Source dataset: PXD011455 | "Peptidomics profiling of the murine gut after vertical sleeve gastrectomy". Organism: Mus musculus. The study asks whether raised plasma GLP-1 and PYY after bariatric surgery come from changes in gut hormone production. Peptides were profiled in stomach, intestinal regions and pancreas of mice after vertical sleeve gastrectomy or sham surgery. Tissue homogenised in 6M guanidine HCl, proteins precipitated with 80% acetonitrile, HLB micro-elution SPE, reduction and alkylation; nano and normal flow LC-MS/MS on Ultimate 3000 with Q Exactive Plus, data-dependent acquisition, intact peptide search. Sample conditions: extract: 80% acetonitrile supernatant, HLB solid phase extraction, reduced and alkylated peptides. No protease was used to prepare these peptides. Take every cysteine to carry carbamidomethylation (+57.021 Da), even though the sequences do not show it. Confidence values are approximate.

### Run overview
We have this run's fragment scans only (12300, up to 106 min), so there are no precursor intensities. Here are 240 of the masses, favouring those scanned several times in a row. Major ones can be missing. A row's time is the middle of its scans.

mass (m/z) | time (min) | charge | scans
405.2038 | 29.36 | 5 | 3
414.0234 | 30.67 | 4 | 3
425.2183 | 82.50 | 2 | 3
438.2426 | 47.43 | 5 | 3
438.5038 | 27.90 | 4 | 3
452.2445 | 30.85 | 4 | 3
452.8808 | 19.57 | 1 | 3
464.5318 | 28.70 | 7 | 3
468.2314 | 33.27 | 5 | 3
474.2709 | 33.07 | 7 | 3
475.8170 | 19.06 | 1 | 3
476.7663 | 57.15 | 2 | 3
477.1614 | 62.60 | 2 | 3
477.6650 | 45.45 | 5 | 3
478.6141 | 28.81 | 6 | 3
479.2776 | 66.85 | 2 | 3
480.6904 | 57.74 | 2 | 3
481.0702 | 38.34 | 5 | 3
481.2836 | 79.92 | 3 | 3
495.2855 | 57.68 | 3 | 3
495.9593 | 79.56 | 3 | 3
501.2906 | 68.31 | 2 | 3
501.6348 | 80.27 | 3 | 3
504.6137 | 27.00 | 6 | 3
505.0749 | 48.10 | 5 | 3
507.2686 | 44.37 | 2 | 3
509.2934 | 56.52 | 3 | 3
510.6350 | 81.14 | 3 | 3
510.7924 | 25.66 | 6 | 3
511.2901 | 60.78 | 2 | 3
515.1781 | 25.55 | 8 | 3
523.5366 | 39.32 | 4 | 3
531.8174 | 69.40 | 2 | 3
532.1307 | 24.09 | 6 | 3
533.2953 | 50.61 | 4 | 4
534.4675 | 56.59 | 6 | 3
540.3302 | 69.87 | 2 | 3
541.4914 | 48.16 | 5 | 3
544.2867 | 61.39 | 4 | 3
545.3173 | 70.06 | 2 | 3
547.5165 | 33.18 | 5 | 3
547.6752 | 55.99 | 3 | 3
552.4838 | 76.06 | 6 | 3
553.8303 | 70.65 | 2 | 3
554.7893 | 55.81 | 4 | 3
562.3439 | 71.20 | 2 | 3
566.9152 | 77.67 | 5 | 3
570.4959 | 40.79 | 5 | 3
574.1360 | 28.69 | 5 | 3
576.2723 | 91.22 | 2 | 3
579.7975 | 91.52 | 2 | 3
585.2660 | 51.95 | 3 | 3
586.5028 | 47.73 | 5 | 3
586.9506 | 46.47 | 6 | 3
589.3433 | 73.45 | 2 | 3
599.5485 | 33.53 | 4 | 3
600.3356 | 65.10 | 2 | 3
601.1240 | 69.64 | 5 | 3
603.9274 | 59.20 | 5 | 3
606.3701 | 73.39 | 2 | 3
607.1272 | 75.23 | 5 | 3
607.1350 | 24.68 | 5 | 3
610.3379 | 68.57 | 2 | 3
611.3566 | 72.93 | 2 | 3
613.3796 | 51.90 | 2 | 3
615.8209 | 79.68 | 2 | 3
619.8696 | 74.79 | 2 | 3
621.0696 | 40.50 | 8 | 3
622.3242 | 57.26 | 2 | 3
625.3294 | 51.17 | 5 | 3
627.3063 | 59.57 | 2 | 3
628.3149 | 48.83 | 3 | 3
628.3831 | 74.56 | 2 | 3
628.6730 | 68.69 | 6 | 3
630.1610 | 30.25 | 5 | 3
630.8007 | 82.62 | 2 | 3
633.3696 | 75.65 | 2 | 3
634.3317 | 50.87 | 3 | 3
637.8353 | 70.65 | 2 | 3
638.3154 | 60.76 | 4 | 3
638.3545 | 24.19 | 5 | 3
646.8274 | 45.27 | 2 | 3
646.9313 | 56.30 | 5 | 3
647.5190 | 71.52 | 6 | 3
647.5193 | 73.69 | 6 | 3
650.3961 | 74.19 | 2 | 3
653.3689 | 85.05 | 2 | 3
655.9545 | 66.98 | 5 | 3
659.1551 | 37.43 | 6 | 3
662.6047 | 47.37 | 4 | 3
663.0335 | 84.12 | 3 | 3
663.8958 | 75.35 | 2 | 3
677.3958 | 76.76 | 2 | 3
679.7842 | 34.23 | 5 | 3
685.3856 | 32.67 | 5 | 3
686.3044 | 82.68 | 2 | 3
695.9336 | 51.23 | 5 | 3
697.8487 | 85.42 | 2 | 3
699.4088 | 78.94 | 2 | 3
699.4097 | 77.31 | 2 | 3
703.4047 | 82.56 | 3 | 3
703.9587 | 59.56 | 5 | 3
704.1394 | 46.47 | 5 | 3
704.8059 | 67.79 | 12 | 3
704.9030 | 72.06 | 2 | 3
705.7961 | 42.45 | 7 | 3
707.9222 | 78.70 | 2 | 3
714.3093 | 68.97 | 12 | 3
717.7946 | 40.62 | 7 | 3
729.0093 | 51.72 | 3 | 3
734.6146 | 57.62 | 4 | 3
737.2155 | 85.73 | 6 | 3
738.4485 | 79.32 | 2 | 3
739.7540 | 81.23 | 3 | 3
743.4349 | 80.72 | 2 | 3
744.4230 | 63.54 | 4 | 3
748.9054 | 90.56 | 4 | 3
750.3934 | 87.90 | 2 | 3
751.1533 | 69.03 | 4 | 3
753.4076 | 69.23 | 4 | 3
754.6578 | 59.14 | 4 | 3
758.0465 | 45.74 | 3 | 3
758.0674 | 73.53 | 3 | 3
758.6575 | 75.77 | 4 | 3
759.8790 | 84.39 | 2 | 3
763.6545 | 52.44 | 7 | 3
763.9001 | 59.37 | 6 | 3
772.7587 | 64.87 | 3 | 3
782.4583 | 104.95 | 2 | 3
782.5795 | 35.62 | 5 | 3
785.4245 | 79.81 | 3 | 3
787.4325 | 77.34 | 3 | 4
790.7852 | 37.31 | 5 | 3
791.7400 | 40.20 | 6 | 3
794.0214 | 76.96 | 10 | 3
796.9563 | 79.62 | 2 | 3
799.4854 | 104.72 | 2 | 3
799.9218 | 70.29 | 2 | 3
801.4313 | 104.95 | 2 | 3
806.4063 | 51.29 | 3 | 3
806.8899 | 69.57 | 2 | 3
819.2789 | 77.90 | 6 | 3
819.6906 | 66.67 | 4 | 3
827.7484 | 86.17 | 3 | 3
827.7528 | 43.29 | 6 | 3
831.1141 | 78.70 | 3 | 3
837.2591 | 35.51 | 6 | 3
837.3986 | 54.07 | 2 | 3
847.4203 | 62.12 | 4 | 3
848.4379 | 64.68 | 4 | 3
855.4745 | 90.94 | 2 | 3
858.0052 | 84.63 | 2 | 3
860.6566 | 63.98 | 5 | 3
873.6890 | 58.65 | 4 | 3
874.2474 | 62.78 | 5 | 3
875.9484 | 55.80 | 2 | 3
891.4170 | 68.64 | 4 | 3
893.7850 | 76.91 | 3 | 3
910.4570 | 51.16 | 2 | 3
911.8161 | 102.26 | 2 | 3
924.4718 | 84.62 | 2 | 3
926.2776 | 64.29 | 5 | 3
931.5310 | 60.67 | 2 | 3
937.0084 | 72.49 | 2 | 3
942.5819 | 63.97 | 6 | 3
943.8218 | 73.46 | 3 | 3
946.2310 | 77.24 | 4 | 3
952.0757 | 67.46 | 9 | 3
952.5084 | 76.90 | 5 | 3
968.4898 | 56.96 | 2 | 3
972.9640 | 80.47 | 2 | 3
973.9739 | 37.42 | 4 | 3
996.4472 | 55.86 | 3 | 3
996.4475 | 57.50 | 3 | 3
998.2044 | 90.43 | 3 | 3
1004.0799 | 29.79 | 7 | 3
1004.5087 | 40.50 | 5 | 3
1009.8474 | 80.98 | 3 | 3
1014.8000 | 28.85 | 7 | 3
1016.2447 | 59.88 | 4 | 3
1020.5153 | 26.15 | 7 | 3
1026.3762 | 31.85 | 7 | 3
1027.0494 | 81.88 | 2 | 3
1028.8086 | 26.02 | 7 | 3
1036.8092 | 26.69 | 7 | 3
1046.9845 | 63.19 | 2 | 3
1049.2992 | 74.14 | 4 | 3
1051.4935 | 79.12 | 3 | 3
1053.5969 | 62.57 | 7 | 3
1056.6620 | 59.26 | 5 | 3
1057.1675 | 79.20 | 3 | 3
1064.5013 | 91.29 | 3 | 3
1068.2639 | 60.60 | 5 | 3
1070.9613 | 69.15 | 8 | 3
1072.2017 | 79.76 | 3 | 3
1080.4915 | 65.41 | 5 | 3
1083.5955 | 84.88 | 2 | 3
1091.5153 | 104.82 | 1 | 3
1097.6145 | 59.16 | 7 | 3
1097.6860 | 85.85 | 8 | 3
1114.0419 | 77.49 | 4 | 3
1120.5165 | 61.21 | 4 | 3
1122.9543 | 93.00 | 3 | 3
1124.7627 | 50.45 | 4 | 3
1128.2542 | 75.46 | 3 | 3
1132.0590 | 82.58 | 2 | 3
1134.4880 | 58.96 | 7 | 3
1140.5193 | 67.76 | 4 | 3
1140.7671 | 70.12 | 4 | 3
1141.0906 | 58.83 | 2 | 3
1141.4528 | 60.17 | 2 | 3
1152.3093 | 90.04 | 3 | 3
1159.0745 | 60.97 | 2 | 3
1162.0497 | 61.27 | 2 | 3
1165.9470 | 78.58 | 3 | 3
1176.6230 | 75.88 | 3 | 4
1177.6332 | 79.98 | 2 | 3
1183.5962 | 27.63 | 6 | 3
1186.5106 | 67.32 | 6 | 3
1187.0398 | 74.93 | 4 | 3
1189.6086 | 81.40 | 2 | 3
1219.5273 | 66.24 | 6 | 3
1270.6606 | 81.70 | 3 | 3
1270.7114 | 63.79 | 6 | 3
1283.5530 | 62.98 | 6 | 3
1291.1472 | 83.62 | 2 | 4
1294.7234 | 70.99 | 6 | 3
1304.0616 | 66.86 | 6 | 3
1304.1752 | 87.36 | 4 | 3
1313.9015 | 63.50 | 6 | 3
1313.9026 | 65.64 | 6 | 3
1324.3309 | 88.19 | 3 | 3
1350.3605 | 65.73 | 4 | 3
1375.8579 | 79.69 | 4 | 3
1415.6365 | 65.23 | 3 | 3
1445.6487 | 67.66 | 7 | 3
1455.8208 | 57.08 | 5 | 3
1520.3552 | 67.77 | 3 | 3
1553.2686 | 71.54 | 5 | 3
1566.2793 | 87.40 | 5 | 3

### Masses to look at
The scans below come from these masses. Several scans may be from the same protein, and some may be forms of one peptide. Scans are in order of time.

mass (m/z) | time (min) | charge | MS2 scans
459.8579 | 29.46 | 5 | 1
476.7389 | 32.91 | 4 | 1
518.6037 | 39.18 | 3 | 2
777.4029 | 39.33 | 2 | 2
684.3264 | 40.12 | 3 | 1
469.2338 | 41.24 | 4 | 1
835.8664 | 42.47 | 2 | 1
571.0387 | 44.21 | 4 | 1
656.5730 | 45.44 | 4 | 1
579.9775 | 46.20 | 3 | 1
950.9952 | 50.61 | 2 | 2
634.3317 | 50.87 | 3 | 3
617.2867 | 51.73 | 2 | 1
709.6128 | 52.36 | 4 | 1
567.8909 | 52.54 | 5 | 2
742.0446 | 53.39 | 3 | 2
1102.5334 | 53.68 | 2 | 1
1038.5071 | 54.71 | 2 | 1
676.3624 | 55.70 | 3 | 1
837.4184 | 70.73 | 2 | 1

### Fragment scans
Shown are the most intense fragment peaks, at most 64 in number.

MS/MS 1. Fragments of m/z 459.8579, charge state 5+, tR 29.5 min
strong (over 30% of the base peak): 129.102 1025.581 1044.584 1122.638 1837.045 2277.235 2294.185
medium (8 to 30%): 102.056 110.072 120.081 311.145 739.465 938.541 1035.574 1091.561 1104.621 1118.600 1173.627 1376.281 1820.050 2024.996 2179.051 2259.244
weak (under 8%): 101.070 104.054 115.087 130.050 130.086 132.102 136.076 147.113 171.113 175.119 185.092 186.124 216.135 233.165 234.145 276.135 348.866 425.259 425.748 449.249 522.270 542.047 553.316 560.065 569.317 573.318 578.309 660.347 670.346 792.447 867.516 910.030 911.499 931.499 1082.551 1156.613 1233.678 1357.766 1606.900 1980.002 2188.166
Assignment: LGKNKLFQDEPSAQHRLVSK (prob. 0.90)
Assigned peaks:
ion	m/z
y_1 +K	147.113
y_2 +S	234.145
y_6	739.465
y_7 +Q	867.516
y_9 +SA	1025.581
y_10 +P	1122.638
b_2 +LG	171.113
b_9	1044.584
b_9³⁺	348.866
b_10 +E	1173.627
y_1-H2O	129.102
y_1-NH3	130.086
y_2-H2O	216.135
y_7-H2O²⁺	425.259
y_7-NH3²⁺	425.748
y_10-H2O	1104.621
y_11-H2O	1233.678
b_10-H2O²⁺	578.309
int(PS)	185.092
int(GK)	186.124
int(FQ)	276.135
imm. Q	101.070
imm. E	102.056
imm. H	110.072
imm. F	120.081

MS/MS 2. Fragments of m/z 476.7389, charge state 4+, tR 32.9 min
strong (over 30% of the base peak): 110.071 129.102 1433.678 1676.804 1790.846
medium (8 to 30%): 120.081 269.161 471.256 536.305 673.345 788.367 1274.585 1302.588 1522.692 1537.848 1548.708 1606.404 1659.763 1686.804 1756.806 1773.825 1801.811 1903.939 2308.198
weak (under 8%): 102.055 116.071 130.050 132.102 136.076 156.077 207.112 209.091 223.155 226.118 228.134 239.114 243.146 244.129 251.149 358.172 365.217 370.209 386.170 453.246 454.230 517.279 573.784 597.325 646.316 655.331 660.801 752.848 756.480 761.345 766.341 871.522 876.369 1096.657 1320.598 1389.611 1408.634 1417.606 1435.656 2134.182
Assignment: INKDIRCKDDEFTHL (prob. 0.99)
Assigned peaks:
ion	m/z
y_1 +L	132.102
y_2 +H	269.161
y_3 +T	370.209
y_4 +F	517.279
y_5 +E	646.316
y_6 +D	761.345
y_7 +D	876.369
y_10 +RCK	1320.598
y_10²⁺	660.801
y_11 +I	1433.678
y_12 +D	1548.708
y_13 +K	1676.804
y_14 +N	1790.846
b_2 +IN	228.134
b_4 +KD	471.256
y_2-H2O	251.149
y_10-H2O	1302.588
y_12-NH3²⁺	766.341
y_13-NH3	1659.763
y_14-NH3	1773.825
b_4-H2O	453.246
b_4-NH3	454.230
precursor	1903.939
int(TH)	239.114
int(NK)	243.146
int(KD)	244.129
int(NKD)	358.172
imm. E	102.055
imm. H	110.071
imm. F	120.081

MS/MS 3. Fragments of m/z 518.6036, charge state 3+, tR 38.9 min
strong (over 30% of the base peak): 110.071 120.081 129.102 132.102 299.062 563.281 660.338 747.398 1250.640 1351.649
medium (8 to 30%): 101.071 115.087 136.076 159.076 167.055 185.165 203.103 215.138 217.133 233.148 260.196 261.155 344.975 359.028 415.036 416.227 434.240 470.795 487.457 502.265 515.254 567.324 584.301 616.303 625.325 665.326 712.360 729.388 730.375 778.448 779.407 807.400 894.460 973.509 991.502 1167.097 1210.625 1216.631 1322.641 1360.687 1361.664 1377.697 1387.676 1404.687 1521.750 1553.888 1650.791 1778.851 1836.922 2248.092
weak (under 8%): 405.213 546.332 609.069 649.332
Assignment: SAKFEPFSNKGQTL (prob. 0.99)
Assigned peaks:
ion	m/z
y_1 +L	132.102
y_2 +T	233.148
y_5 +KGQ	546.332
y_7 +SN	747.398
y_8 +F	894.460
b_2 +SA	159.076
b_4 +KF	434.240
b_5 +E	563.281
b_6 +P	660.338
b_7 +F	807.400
y_2-H2O	215.138
y_7-H2O	729.388
y_7-NH3	730.375
y_9-H2O	973.509
y_12-H2O	1377.697
b_4-H2O	416.227
b_13-H2O	1404.687
a_7	779.407
int(KFE)	405.213
int(KFEP)	502.265
imm. Q	101.071
imm. F	120.081

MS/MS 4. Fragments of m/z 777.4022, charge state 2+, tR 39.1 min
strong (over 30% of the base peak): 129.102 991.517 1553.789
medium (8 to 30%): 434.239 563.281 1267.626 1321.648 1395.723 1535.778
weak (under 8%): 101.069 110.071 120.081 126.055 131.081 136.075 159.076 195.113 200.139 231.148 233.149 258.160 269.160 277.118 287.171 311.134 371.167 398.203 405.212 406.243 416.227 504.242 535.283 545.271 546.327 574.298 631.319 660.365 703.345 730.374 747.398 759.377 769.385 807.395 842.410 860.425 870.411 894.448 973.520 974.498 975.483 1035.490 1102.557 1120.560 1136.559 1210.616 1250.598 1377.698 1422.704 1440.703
The same neutral mass as scan 3, in a different charge state and at about the same time. Recurring here: scan 3's b_2, b_4, b_5, b_7, y_2, y_5 and y_7.
Assignment: SAKFEPFSNKGQTL (prob. 0.99)
Assigned peaks:
ion	m/z
y_2 +TL	233.149
y_5 +KGQ	546.327
y_6 +N	660.365
y_7 +S	747.398
y_9 +PF	991.517
y_10 +E	1120.560
y_11 +F	1267.626
y_12 +K	1395.723
b_2 +SA	159.076
b_3 +K	287.171
b_4 +F	434.239
b_5 +E	563.281
b_7 +PF	807.395
b_12	1321.648
b_13 +T	1422.704
y_7-NH3	730.374
y_9-NH3	974.498
y_10-H2O	1102.557
y_11-NH3	1250.598
b_3-H2O	269.160
b_4-H2O	416.227
b_5-H2O	545.271
b_13-NH3²⁺	703.345
a_2	131.081
a_4	406.243
a_5	535.283
precursor	1553.789
int(AK)	200.139
int(FE)	277.118
int(KFE)	405.212
int(PFSNK)	574.298
int(PFSNKG)	631.319
imm. Q	101.069
imm. F	120.081

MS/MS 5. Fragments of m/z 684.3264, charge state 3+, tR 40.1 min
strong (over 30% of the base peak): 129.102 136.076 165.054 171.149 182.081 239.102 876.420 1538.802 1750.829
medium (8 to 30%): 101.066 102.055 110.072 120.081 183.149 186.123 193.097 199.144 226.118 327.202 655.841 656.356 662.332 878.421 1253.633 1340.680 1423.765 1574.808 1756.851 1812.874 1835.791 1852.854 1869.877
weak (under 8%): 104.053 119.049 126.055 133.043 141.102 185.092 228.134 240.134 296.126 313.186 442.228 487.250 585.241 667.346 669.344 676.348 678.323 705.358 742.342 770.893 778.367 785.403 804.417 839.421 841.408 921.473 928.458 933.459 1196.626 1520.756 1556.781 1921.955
Assignment: VVQFTVKHEQNIDCGGGY (prob. 0.99)
Assigned peaks:
ion	m/z
y_1 +Y	182.081
y_2 +G	239.102
y_3 +G	296.126
y_16	1852.854
b_2 +VV	199.144
b_3 +Q	327.202
b_10	1196.626
b_11²⁺ +N	655.841
b_12 +I	1423.765
b_13 +D	1538.802
b_15²⁺ +CG	878.421
b_16 +G	1812.874
b_17 +G	1869.877
y_16-NH3	1835.791
b_13-H2O	1520.756
b_14-NH3²⁺	841.408
a_2	171.149
precursor-H2O³⁺	678.323
int(VQ)	228.134
imm. E	102.055
imm. H	110.072
imm. F	120.081
imm. C(cam)	133.043
imm. Y	136.076

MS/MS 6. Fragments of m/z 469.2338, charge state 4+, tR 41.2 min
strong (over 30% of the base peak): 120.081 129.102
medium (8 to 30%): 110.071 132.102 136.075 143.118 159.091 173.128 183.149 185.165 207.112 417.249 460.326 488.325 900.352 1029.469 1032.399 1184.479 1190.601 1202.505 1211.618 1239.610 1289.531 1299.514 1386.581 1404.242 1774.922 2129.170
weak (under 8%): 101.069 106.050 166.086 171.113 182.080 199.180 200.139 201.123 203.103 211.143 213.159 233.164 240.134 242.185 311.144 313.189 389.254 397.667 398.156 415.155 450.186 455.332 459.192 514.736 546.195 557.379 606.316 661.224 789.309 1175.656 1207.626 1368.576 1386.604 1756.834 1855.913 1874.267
Assignment: VKLFPSGLDQKDMHGDS (prob. 0.99)
Assigned peaks:
ion	m/z
y_1 +S	106.050
y_4 +HGD	415.155
y_5 +M	546.195
y_6 +D	661.224
y_7 +K	789.309
y_8²⁺ +Q	459.192
y_9 +D	1032.399
y_11 +GL	1202.505
y_12 +S	1289.531
y_13 +P	1386.604
b_4	488.325
y_8-NH3	900.352
y_8-H2O²⁺	450.186
y_11-H2O	1184.479
y_13-H2O	1368.576
y_16-H2O	1756.834
b_2-NH3	211.143
a_4	460.326
int(KLF)	389.254
imm. Q	101.069
imm. H	110.071
imm. F	120.081

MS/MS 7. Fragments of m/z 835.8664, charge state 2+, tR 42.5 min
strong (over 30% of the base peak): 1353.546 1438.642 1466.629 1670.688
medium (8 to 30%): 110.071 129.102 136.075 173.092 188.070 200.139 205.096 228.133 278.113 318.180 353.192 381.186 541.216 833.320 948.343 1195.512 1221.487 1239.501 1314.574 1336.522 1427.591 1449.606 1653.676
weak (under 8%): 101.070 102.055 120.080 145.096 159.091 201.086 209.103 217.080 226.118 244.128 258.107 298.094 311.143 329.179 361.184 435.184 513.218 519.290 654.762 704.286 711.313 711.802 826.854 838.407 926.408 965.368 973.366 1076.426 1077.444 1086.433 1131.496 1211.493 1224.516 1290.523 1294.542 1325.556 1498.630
Assignment: TAAHCYEDKYNIW (prob. 0.99)
Assigned peaks:
ion	m/z
y_1 +W	205.096
y_2 +I	318.180
y_6	838.407
y_10	1427.591
y_11 +A	1498.630
b_2 +TA	173.092
b_3 +A	244.128
b_4 +H	381.186
b_5 +C	541.216
b_6 +Y	704.286
b_7 +E	833.320
b_8 +D	948.343
b_10 +KY	1239.501
b_11 +N	1353.546
b_12 +I	1466.629
b_3-H2O	226.118
b_10-H2O	1221.487
b_11-NH3	1336.522
b_12-NH3	1449.606
a_2	145.096
a_4	353.192
a_5	513.218
a_11	1325.556
a_12	1438.642
precursor-H2O²⁺	826.854
int(NI-CO)	200.139
int(AH)	209.103
int(NI)	228.133
int(YN)	278.113
int(HC)	298.094
int(KYNI)	519.290
imm. E	102.055
imm. H	110.071
imm. Y	136.075
imm. W	159.091

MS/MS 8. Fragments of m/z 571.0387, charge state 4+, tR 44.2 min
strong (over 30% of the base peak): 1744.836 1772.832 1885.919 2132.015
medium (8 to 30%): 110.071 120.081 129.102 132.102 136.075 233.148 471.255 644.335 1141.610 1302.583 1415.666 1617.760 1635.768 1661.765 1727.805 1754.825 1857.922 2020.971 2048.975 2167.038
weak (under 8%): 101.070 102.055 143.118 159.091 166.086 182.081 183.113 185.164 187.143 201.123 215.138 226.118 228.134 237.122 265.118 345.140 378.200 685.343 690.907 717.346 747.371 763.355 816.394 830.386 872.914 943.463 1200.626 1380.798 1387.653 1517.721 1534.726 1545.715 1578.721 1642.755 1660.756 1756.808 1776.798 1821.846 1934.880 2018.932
Relative to scan 2, the neutral mass is about 377.20 Da heavier. The peaks in common include scan 2's b_2, b_4 and y_1.
Assignment: INKDIRCKDDEFTHLYTL (prob. 0.99)
Assigned peaks:
ion	m/z
y_1 +L	132.102
y_2 +T	233.148
y_16³⁺	685.343
b_2 +IN	228.134
b_4 +KD	471.255
b_11	1387.653
b_12 +F	1534.726
b_13 +T	1635.768
b_14 +H	1772.832
b_15 +L	1885.919
b_15²⁺	943.463
b_16 +Y	2048.975
b_17³⁺ +T	717.346
y_2-H2O	215.138
y_3-H2O	378.200
b_13-H2O	1617.760
b_14-H2O	1754.825
b_17-H2O	2132.015
a_14	1744.836
a_15	1857.922
a_16	2020.971
int(YT-CO)	237.122
int(YT)	265.118
imm. E	102.055
imm. H	110.071
imm. F	120.081
imm. Y	136.075

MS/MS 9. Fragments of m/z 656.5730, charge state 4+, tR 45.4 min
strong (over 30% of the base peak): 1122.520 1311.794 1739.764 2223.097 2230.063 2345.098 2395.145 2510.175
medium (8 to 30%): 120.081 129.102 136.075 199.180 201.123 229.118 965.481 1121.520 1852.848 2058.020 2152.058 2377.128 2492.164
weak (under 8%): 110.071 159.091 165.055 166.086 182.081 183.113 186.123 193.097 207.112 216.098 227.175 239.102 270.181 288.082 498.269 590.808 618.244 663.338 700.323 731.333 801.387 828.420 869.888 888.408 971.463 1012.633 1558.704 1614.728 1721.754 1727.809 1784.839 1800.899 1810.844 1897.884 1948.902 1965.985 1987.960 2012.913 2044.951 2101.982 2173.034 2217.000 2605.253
Assignment: LDGDAWTNRWVESKHKSDFGKF (prob. 0.99)
Assigned peaks:
ion	m/z
y_1 +F	166.086
y_4 +FGK	498.269
y_6 +SD	700.323
y_7 +K	828.420
y_8 +H	965.481
y_10²⁺ +SK	590.808
y_16	1965.985
y_17 +W	2152.058
y_18 +A	2223.097
y_20 +GD	2395.145
y_21 +D	2510.175
b_2 +LD	229.118
y_20-H2O	2377.128
y_21-H2O	2492.164
a_2	201.123
int(GK)	186.123
int(TN)	216.098
int(DGD)	288.082
imm. H	110.071
imm. F	120.081
imm. W	159.091

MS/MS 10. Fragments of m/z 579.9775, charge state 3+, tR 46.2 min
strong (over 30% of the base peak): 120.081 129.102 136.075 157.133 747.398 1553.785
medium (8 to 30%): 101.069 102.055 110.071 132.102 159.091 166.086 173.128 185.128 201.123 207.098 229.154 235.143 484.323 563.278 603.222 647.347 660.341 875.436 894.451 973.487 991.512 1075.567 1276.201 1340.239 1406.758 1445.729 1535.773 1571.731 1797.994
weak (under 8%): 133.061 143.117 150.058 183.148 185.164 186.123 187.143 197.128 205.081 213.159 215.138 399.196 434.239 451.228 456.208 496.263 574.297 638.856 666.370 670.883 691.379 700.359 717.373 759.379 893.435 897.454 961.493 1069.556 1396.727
Relative to scan 3, the neutral mass is about 184.12 Da heavier. Shared peaks include that scan's y_1 and y_8. Shifted by that mass: scan 3's b_5 to 747.398 (b_7 here), b_7 to 991.512 (b_9 here).
Assignment: ALSAKFEPFSNKGQTL (prob. 0.90)
Assigned peaks:
ion	m/z
y_1 +L	132.102
y_8	894.451
y_14	1553.785
b_2 +AL	185.128
b_7	747.398
b_9 +PF	991.512
b_9²⁺	496.263
y_2-H2O	215.138
y_9-H2O	973.487
y_14-H2O	1535.773
a_2	157.133
precursor-NH3³⁺	574.297
int(SAKF)	434.239
imm. Q	101.069
imm. E	102.055
imm. F	120.081

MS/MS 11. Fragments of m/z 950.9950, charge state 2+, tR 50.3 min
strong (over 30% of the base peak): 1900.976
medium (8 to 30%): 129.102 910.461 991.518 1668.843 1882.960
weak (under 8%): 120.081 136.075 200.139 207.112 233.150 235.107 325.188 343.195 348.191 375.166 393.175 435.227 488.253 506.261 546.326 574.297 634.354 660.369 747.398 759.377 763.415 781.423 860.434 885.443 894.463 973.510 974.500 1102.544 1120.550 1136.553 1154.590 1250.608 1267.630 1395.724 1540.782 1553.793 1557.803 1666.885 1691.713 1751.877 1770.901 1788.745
Against scan 10, this peptide measures about 163.06 Da heavier. Shared peaks include scan 10's y_8 and y_14. Moved by the same mass: that scan's b_2 to 348.191 (b_3 here), b_7 to 910.461 (b_8 here), b_9 to 1154.590 (b_10 here).
Assignment: YALSAKFEPFSNKGQTL (prob. 0.99)
Assigned peaks:
ion	m/z
y_2 +TL	233.150
y_5 +KGQ	546.326
y_6 +N	660.369
y_7 +S	747.398
y_8 +F	894.463
y_9 +P	991.518
y_10 +E	1120.550
y_11 +F	1267.630
y_12 +K	1395.724
y_14 +SA	1553.793
y_15 +L	1666.885
b_2 +YA	235.107
b_3 +L	348.191
b_4 +S	435.227
b_5 +A	506.261
b_6 +K	634.354
b_7 +F	781.423
b_8 +E	910.461
b_10 +PF	1154.590
b_14	1540.782
b_15 +Q	1668.843
b_16²⁺ +T	885.443
y_3-H2O	343.195
y_9-H2O	973.510
y_9-NH3	974.500
y_10-H2O	1102.544
y_11-NH3	1250.608
b_5-H2O	488.253
b_7-H2O	763.415
b_16-H2O	1751.877
a_2	207.112
precursor	1900.976
int(AK)	200.139
int(PFSNK)	574.297
imm. F	120.081
imm. Y	136.075

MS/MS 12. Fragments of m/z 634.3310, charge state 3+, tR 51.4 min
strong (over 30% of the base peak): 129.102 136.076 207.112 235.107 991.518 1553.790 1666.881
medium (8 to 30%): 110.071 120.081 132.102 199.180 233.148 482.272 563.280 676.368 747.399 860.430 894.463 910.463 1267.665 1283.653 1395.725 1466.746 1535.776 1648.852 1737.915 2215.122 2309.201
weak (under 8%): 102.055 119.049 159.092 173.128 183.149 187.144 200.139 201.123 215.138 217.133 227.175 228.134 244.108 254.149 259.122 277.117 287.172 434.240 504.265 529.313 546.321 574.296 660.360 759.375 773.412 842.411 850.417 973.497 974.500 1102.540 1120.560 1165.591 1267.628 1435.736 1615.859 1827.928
The same neutral mass as scan 11, at another charge. Recurring here: that scan's y_7, y_8, y_9, y_10, y_11, y_12, y_14 and y_15.
Assignment: YALSAKFEPFSNKGQTL (prob. 0.99)
Assigned peaks:
ion	m/z
y_1 +L	132.102
y_2 +T	233.148
y_5 +KGQ	546.321
y_6 +N	660.360
y_7 +S	747.399
y_8 +F	894.463
y_9 +P	991.518
y_10 +E	1120.560
y_11 +F	1267.628
y_12 +K	1395.725
y_13 +A	1466.746
y_14 +S	1553.790
y_15 +L	1666.881
y_16 +A	1737.915
b_2 +YA	235.107
b_8	910.463
b_9²⁺ +P	504.265
y_2-H2O	215.138
y_9-H2O	973.497
y_9-NH3	974.500
y_10-H2O	1102.540
y_14-H2O	1535.776
y_15-H2O	1648.852
a_2	207.112
int(LS-CO)	173.128
int(AK)	200.139
int(LS)	201.123
int(FE)	277.117
int(SAK)	287.172
int(SAKF)	434.240
int(PFSNK)	574.296
imm. E	102.055
imm. F	120.081
imm. Y	136.076

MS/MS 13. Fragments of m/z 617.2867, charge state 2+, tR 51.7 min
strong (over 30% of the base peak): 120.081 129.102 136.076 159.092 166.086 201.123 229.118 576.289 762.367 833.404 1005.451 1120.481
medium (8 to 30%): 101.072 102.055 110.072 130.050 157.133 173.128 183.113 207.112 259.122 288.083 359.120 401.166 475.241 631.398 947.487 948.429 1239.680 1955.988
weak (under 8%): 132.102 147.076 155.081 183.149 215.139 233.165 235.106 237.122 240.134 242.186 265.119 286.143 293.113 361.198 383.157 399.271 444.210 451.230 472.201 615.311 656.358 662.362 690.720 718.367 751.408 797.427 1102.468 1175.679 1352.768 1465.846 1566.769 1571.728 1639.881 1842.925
Relative to scan 9, the neutral mass is about 1389.70 Da lighter. Recurring here: that scan's b_2. Shifted by that mass: scan 9's y_16 to 576.289 (y_4 here), y_17 to 762.367 (y_5 here), y_18 to 833.404 (y_6 here), y_20 to 1005.451 (y_8 here), y_21 to 1120.481 (y_9 here).
Assignment: LDGDAWTNRW (prob. 0.99)
Assigned peaks:
ion	m/z
y_2 +RW	361.198
y_3 +N	475.241
y_4 +T	576.289
y_5 +W	762.367
y_6 +A	833.404
y_7 +D	948.429
y_8 +G	1005.451
y_9 +D	1120.481
b_2 +LD	229.118
b_3 +G	286.143
b_4 +D	401.166
b_5 +A	472.201
y_9-H2O	1102.468
b_4-H2O	383.157
a_2	201.123
a_5	444.210
int(DGD)	288.083
int(DGDA)	359.120
imm. W	159.092

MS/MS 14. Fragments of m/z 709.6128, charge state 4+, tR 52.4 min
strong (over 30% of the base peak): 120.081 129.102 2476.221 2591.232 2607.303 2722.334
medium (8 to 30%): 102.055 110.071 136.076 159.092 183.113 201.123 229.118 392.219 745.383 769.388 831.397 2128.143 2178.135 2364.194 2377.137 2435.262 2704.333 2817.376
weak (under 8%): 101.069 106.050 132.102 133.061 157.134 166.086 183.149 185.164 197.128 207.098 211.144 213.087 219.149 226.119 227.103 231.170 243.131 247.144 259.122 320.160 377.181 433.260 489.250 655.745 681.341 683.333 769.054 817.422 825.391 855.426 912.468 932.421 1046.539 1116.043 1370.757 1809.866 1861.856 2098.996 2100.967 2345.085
Against scan 9, the neutral mass is about 212.16 Da heavier. The peaks in common include scan 9's b_2. Shifted by that mass: scan 9's y_6 to 912.468 (y_8 here), y_16 to 2178.135 (y_18 here), y_17 to 2364.194 (y_19 here), y_18 to 2435.262 (y_20 here), y_20 to 2607.303 (y_22 here).
Assignment: LDGDAWTNRWVESKHKSDFGKFVL (prob. 0.90)
Assigned peaks:
ion	m/z
y_1 +L	132.102
y_2 +V	231.170
y_8	912.468
y_18	2178.135
y_19 +W	2364.194
y_20 +A	2435.262
y_22 +GD	2607.303
y_23 +D	2722.334
y_23⁴⁺	681.341
b_2 +LD	229.118
b_23	2704.333
a_2	201.123
int(FV-CO)	219.149
int(FV)	247.144
imm. E	102.055
imm. H	110.071
imm. F	120.081
imm. W	159.092

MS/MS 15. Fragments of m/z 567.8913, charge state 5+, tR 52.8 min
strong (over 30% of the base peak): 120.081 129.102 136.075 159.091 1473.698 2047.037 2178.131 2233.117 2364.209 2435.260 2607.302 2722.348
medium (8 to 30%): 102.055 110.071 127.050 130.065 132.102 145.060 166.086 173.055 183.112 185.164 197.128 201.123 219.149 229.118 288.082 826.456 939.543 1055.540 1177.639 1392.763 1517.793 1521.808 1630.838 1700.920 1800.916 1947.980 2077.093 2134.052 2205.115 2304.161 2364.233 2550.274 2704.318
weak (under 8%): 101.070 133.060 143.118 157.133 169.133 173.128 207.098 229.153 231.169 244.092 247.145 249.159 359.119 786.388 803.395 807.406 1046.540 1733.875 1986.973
The same neutral mass as scan 14, at another charge and at about the same time. Shared peaks include scan 14's b_23, y_1, y_2, y_18, y_19, y_20, y_22 and y_23.
Assignment: LDGDAWTNRWVESKHKSDFGKFVL (prob. 0.99)
Assigned peaks:
ion	m/z
y_1 +L	132.102
y_2 +V	231.169
y_10	1177.639
y_12 +SK	1392.763
y_13 +E	1521.808
y_17	2077.093
y_18 +T	2178.131
y_19 +W	2364.233
y_20 +A	2435.260
y_21 +D	2550.274
y_22 +G	2607.302
y_23 +D	2722.348
b_2 +LD	229.118
b_23	2704.318
a_2	201.123
int(DG-CO)	145.060
int(DG)	173.055
int(FV-CO)	219.149
int(GDA)	244.092
int(FV)	247.145
int(DGD)	288.082
int(DGDA)	359.119
imm. E	102.055
imm. H	110.071
imm. F	120.081
imm. W	159.091

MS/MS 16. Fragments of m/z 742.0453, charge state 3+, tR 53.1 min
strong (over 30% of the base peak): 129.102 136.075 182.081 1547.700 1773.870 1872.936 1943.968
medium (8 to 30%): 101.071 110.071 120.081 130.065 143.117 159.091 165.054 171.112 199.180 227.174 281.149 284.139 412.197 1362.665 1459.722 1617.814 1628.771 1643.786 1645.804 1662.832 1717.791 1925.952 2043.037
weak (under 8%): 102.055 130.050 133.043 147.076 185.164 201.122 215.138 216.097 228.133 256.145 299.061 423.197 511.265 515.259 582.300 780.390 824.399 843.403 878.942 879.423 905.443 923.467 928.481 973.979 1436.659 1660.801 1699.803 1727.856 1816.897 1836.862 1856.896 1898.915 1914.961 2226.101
Assignment: ILGGFKCEKNSQPWQVAVY (prob. 0.99)
Assigned peaks:
ion	m/z
y_1 +Y	182.081
y_2 +V	281.149
b_2 +IL	227.174
b_8	905.443
b_12	1362.665
b_13 +P	1459.722
b_14 +W	1645.804
b_15 +Q	1773.870
b_16 +V	1872.936
b_17 +A	1943.968
b_18 +V	2043.037
b_14-NH3	1628.771
b_17-H2O	1925.952
a_2	199.180
a_14	1617.814
int(LG-CO)	143.117
int(LG)	171.112
int(SQ)	216.097
int(QV)	228.133
int(PW-CO)	256.145
int(PW)	284.139
int(QPW)	412.197
int(PWQV)	511.265
int(PWQVA)	582.300
imm. Q	101.071
imm. E	102.055
imm. F	120.081
imm. C(cam)	133.043
imm. Y	136.075
imm. W	159.091

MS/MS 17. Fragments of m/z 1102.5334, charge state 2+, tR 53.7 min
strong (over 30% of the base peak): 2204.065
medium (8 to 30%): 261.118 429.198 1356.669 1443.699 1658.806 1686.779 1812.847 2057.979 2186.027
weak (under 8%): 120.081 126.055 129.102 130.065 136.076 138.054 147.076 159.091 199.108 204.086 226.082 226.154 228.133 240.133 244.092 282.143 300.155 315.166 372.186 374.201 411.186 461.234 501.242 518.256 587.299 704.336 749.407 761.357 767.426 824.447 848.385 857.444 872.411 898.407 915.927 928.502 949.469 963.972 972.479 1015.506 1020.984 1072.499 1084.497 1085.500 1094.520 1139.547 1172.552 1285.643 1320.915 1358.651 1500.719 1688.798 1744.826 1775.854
Assignment: PTTEPKLGSTCLASGWGSINQ (prob. 0.99)
Assigned peaks:
ion	m/z
y_1 +Q	147.076
y_2 +N	261.118
y_3 +I	374.201
y_4 +S	461.234
y_5 +G	518.256
y_6 +W	704.336
y_7 +G	761.357
y_8 +S	848.385
y_17	1775.854
b_2 +PT	199.108
b_3 +T	300.155
b_4 +E	429.198
b_7 +PKL	767.426
b_8 +G	824.447
b_11 +STC	1172.552
b_12 +L	1285.643
b_13 +A	1356.669
b_14 +S	1443.699
b_15 +G	1500.719
b_16 +W	1686.779
b_17²⁺ +G	872.411
b_18²⁺ +S	915.927
b_19²⁺ +I	972.479
b_20 +N	2057.979
y_2-NH3	244.092
b_3-H2O	282.143
b_4-H2O	411.186
b_7-H2O	749.407
b_18-H2O	1812.847
b_19-NH3²⁺	963.972
b_20-NH3²⁺	1020.984
a_16	1658.806
precursor	2204.065
int(PK)	226.154
int(IN)	228.133
int(SIN)	315.166
int(GSIN)	372.186
imm. W	159.091

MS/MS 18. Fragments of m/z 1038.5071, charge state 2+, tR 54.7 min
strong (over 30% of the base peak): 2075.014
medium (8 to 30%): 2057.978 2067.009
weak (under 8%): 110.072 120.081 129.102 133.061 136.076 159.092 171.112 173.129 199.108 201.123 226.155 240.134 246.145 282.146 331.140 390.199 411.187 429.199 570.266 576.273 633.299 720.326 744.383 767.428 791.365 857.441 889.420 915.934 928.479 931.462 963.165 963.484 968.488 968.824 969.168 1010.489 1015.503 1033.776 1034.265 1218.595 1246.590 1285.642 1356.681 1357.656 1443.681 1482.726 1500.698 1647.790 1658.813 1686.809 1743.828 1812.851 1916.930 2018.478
Against scan 17, the neutral mass is about 128.05 Da lighter. Shared peaks include scan 17's b_2, b_4, b_7, b_12, b_13, b_16 and b_18²⁺. Moved by the same mass: scan 17's y_2 to 133.061 (y_1 here), y_3 to 246.145 (y_2 here), y_5 to 390.199 (y_4 here), y_6 to 576.273 (y_5 here), y_7 to 633.299 (y_6 here).
Assignment: PTTEPKLGSTCLASGWGSIN (prob. 0.99)
Assigned peaks:
ion	m/z
y_1 +N	133.061
y_2 +I	246.145
y_4 +GS	390.199
y_5 +W	576.273
y_6 +G	633.299
y_7 +S	720.326
y_8 +A	791.365
y_16	1647.790
b_2 +PT	199.108
b_4 +TE	429.199
b_7 +PKL	767.428
b_12	1285.642
b_13 +A	1356.681
b_16 +SGW	1686.809
b_17 +G	1743.828
b_18²⁺ +S	915.934
b_3-H2O	282.146
b_4-H2O	411.187
b_15-H2O	1482.726
b_18-H2O	1812.851
b_19-H2O²⁺	963.484
a_2	171.112
a_16	1658.813
int(SGW)	331.140
imm. W	159.092

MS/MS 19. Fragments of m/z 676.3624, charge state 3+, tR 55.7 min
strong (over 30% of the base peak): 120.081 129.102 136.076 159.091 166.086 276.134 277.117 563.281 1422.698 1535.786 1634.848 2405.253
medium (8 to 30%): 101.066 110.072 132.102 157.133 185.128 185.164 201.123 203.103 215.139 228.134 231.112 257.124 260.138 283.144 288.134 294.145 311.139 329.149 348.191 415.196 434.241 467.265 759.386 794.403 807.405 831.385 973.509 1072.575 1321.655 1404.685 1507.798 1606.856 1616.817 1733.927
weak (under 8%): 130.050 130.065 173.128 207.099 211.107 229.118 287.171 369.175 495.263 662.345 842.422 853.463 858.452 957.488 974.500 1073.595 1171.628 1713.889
Relative to scan 4, this peptide measures about 473.28 Da heavier. Shared peaks include scan 4's b_3, b_4, b_5, b_7, b_12 and b_13.
Assignment: SAKFEPFSNKGQTLVVQF (prob. 0.90)
Assigned peaks:
ion	m/z
y_1 +F	166.086
y_2 +Q	294.145
b_3 +SAK	287.171
b_4 +F	434.241
b_5 +E	563.281
b_7 +PF	807.405
b_12	1321.655
b_13 +T	1422.698
b_14 +L	1535.786
b_15 +V	1634.848
b_16 +V	1733.927
y_2-H2O	276.134
y_2-NH3	277.117
b_13-H2O	1404.685
b_14-H2O²⁺	759.386
b_16-H2O²⁺	858.452
a_14	1507.798
a_15	1606.856
int(TL)	215.139
int(VQ)	228.134
imm. F	120.081

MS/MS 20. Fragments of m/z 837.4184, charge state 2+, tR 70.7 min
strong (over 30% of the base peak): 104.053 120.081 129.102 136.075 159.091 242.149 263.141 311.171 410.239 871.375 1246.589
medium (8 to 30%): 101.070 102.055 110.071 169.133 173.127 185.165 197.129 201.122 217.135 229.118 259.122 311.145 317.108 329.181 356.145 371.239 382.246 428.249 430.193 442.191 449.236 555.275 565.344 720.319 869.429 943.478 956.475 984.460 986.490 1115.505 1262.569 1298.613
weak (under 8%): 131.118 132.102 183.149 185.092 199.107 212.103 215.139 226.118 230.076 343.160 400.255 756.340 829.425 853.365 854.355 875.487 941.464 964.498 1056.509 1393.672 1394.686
Assignment: LQSVPTGADLSNDLML (prob. 0.90)
Assigned peaks:
ion	m/z
y_1 +L	132.102
y_2 +M	263.141
y_12	1246.589
b_2 +LQ	242.149
b_3 +S	329.181
b_4 +V	428.249
b_9	869.429
b_13	1298.613
b_3-H2O	311.171
b_4-H2O	410.239
b_10-H2O	964.498
b_14-H2O	1393.672
b_14-NH3	1394.686
a_4	400.255
int(SND)	317.108
int(NDL)	343.160
int(DLSN)	430.193
int(PTGAD)	442.191
int(PTGADL)	555.275
imm. Q	101.070
imm. M	104.053

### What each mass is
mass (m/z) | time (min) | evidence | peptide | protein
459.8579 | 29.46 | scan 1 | LGKNKLFQDEPSAQHRLVSK | Klk1b22
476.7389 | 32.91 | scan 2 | INKDIRCKDDEFTHL | Calr
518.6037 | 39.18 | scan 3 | SAKFEPFSNKGQTL | Calr
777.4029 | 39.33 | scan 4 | SAKFEPFSNKGQTL | Calr
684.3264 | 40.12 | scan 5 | VVQFTVKHEQNIDCGGGY | Calr
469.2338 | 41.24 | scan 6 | VKLFPSGLDQKDMHGDS | Calr
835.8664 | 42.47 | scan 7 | TAAHCYEDKYNIW | Klk1b22
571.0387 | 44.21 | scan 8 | INKDIRCKDDEFTHLYTL | Calr
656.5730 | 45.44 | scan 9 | LDGDAWTNRWVESKHKSDFGKF | Calr
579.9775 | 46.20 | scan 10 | ALSAKFEPFSNKGQTL | Calr
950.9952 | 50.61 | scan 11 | YALSAKFEPFSNKGQTL | Calr
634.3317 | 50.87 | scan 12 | YALSAKFEPFSNKGQTL | Calr
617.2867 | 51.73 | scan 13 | LDGDAWTNRW | Calr
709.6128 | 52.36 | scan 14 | LDGDAWTNRWVESKHKSDFGKFVL | Calr
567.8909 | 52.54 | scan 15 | LDGDAWTNRWVESKHKSDFGKFVL | Calr
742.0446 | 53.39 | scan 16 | ILGGFKCEKNSQPWQVAVY | Klk1b22
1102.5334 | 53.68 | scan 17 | PTTEPKLGSTCLASGWGSINQ | Klk1b22
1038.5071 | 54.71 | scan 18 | PTTEPKLGSTCLASGWGSIN | Klk1b22
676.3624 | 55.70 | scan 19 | SAKFEPFSNKGQTLVVQF | Calr
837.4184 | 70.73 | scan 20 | LQSVPTGADLSNDLML | Klk1b22

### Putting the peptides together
- Scans 1, 7, 16, 17, 18 and 20: 6 peptides of Kallikrein 1-related peptidase b22 (Klk1b22, P15948). These scans cover residues 25-43, 62-94, 106-121 and 140-160 of its 259 residues.
- Scans 2, 3, 4, 5, 6, 8, 9, 10, 11, 12, 13, 14, 15 and 19: 11 peptides of Calreticulin (Calr, P14211). These scans cover residues 28-51, 75-126 and 157-174 of its 416 residues.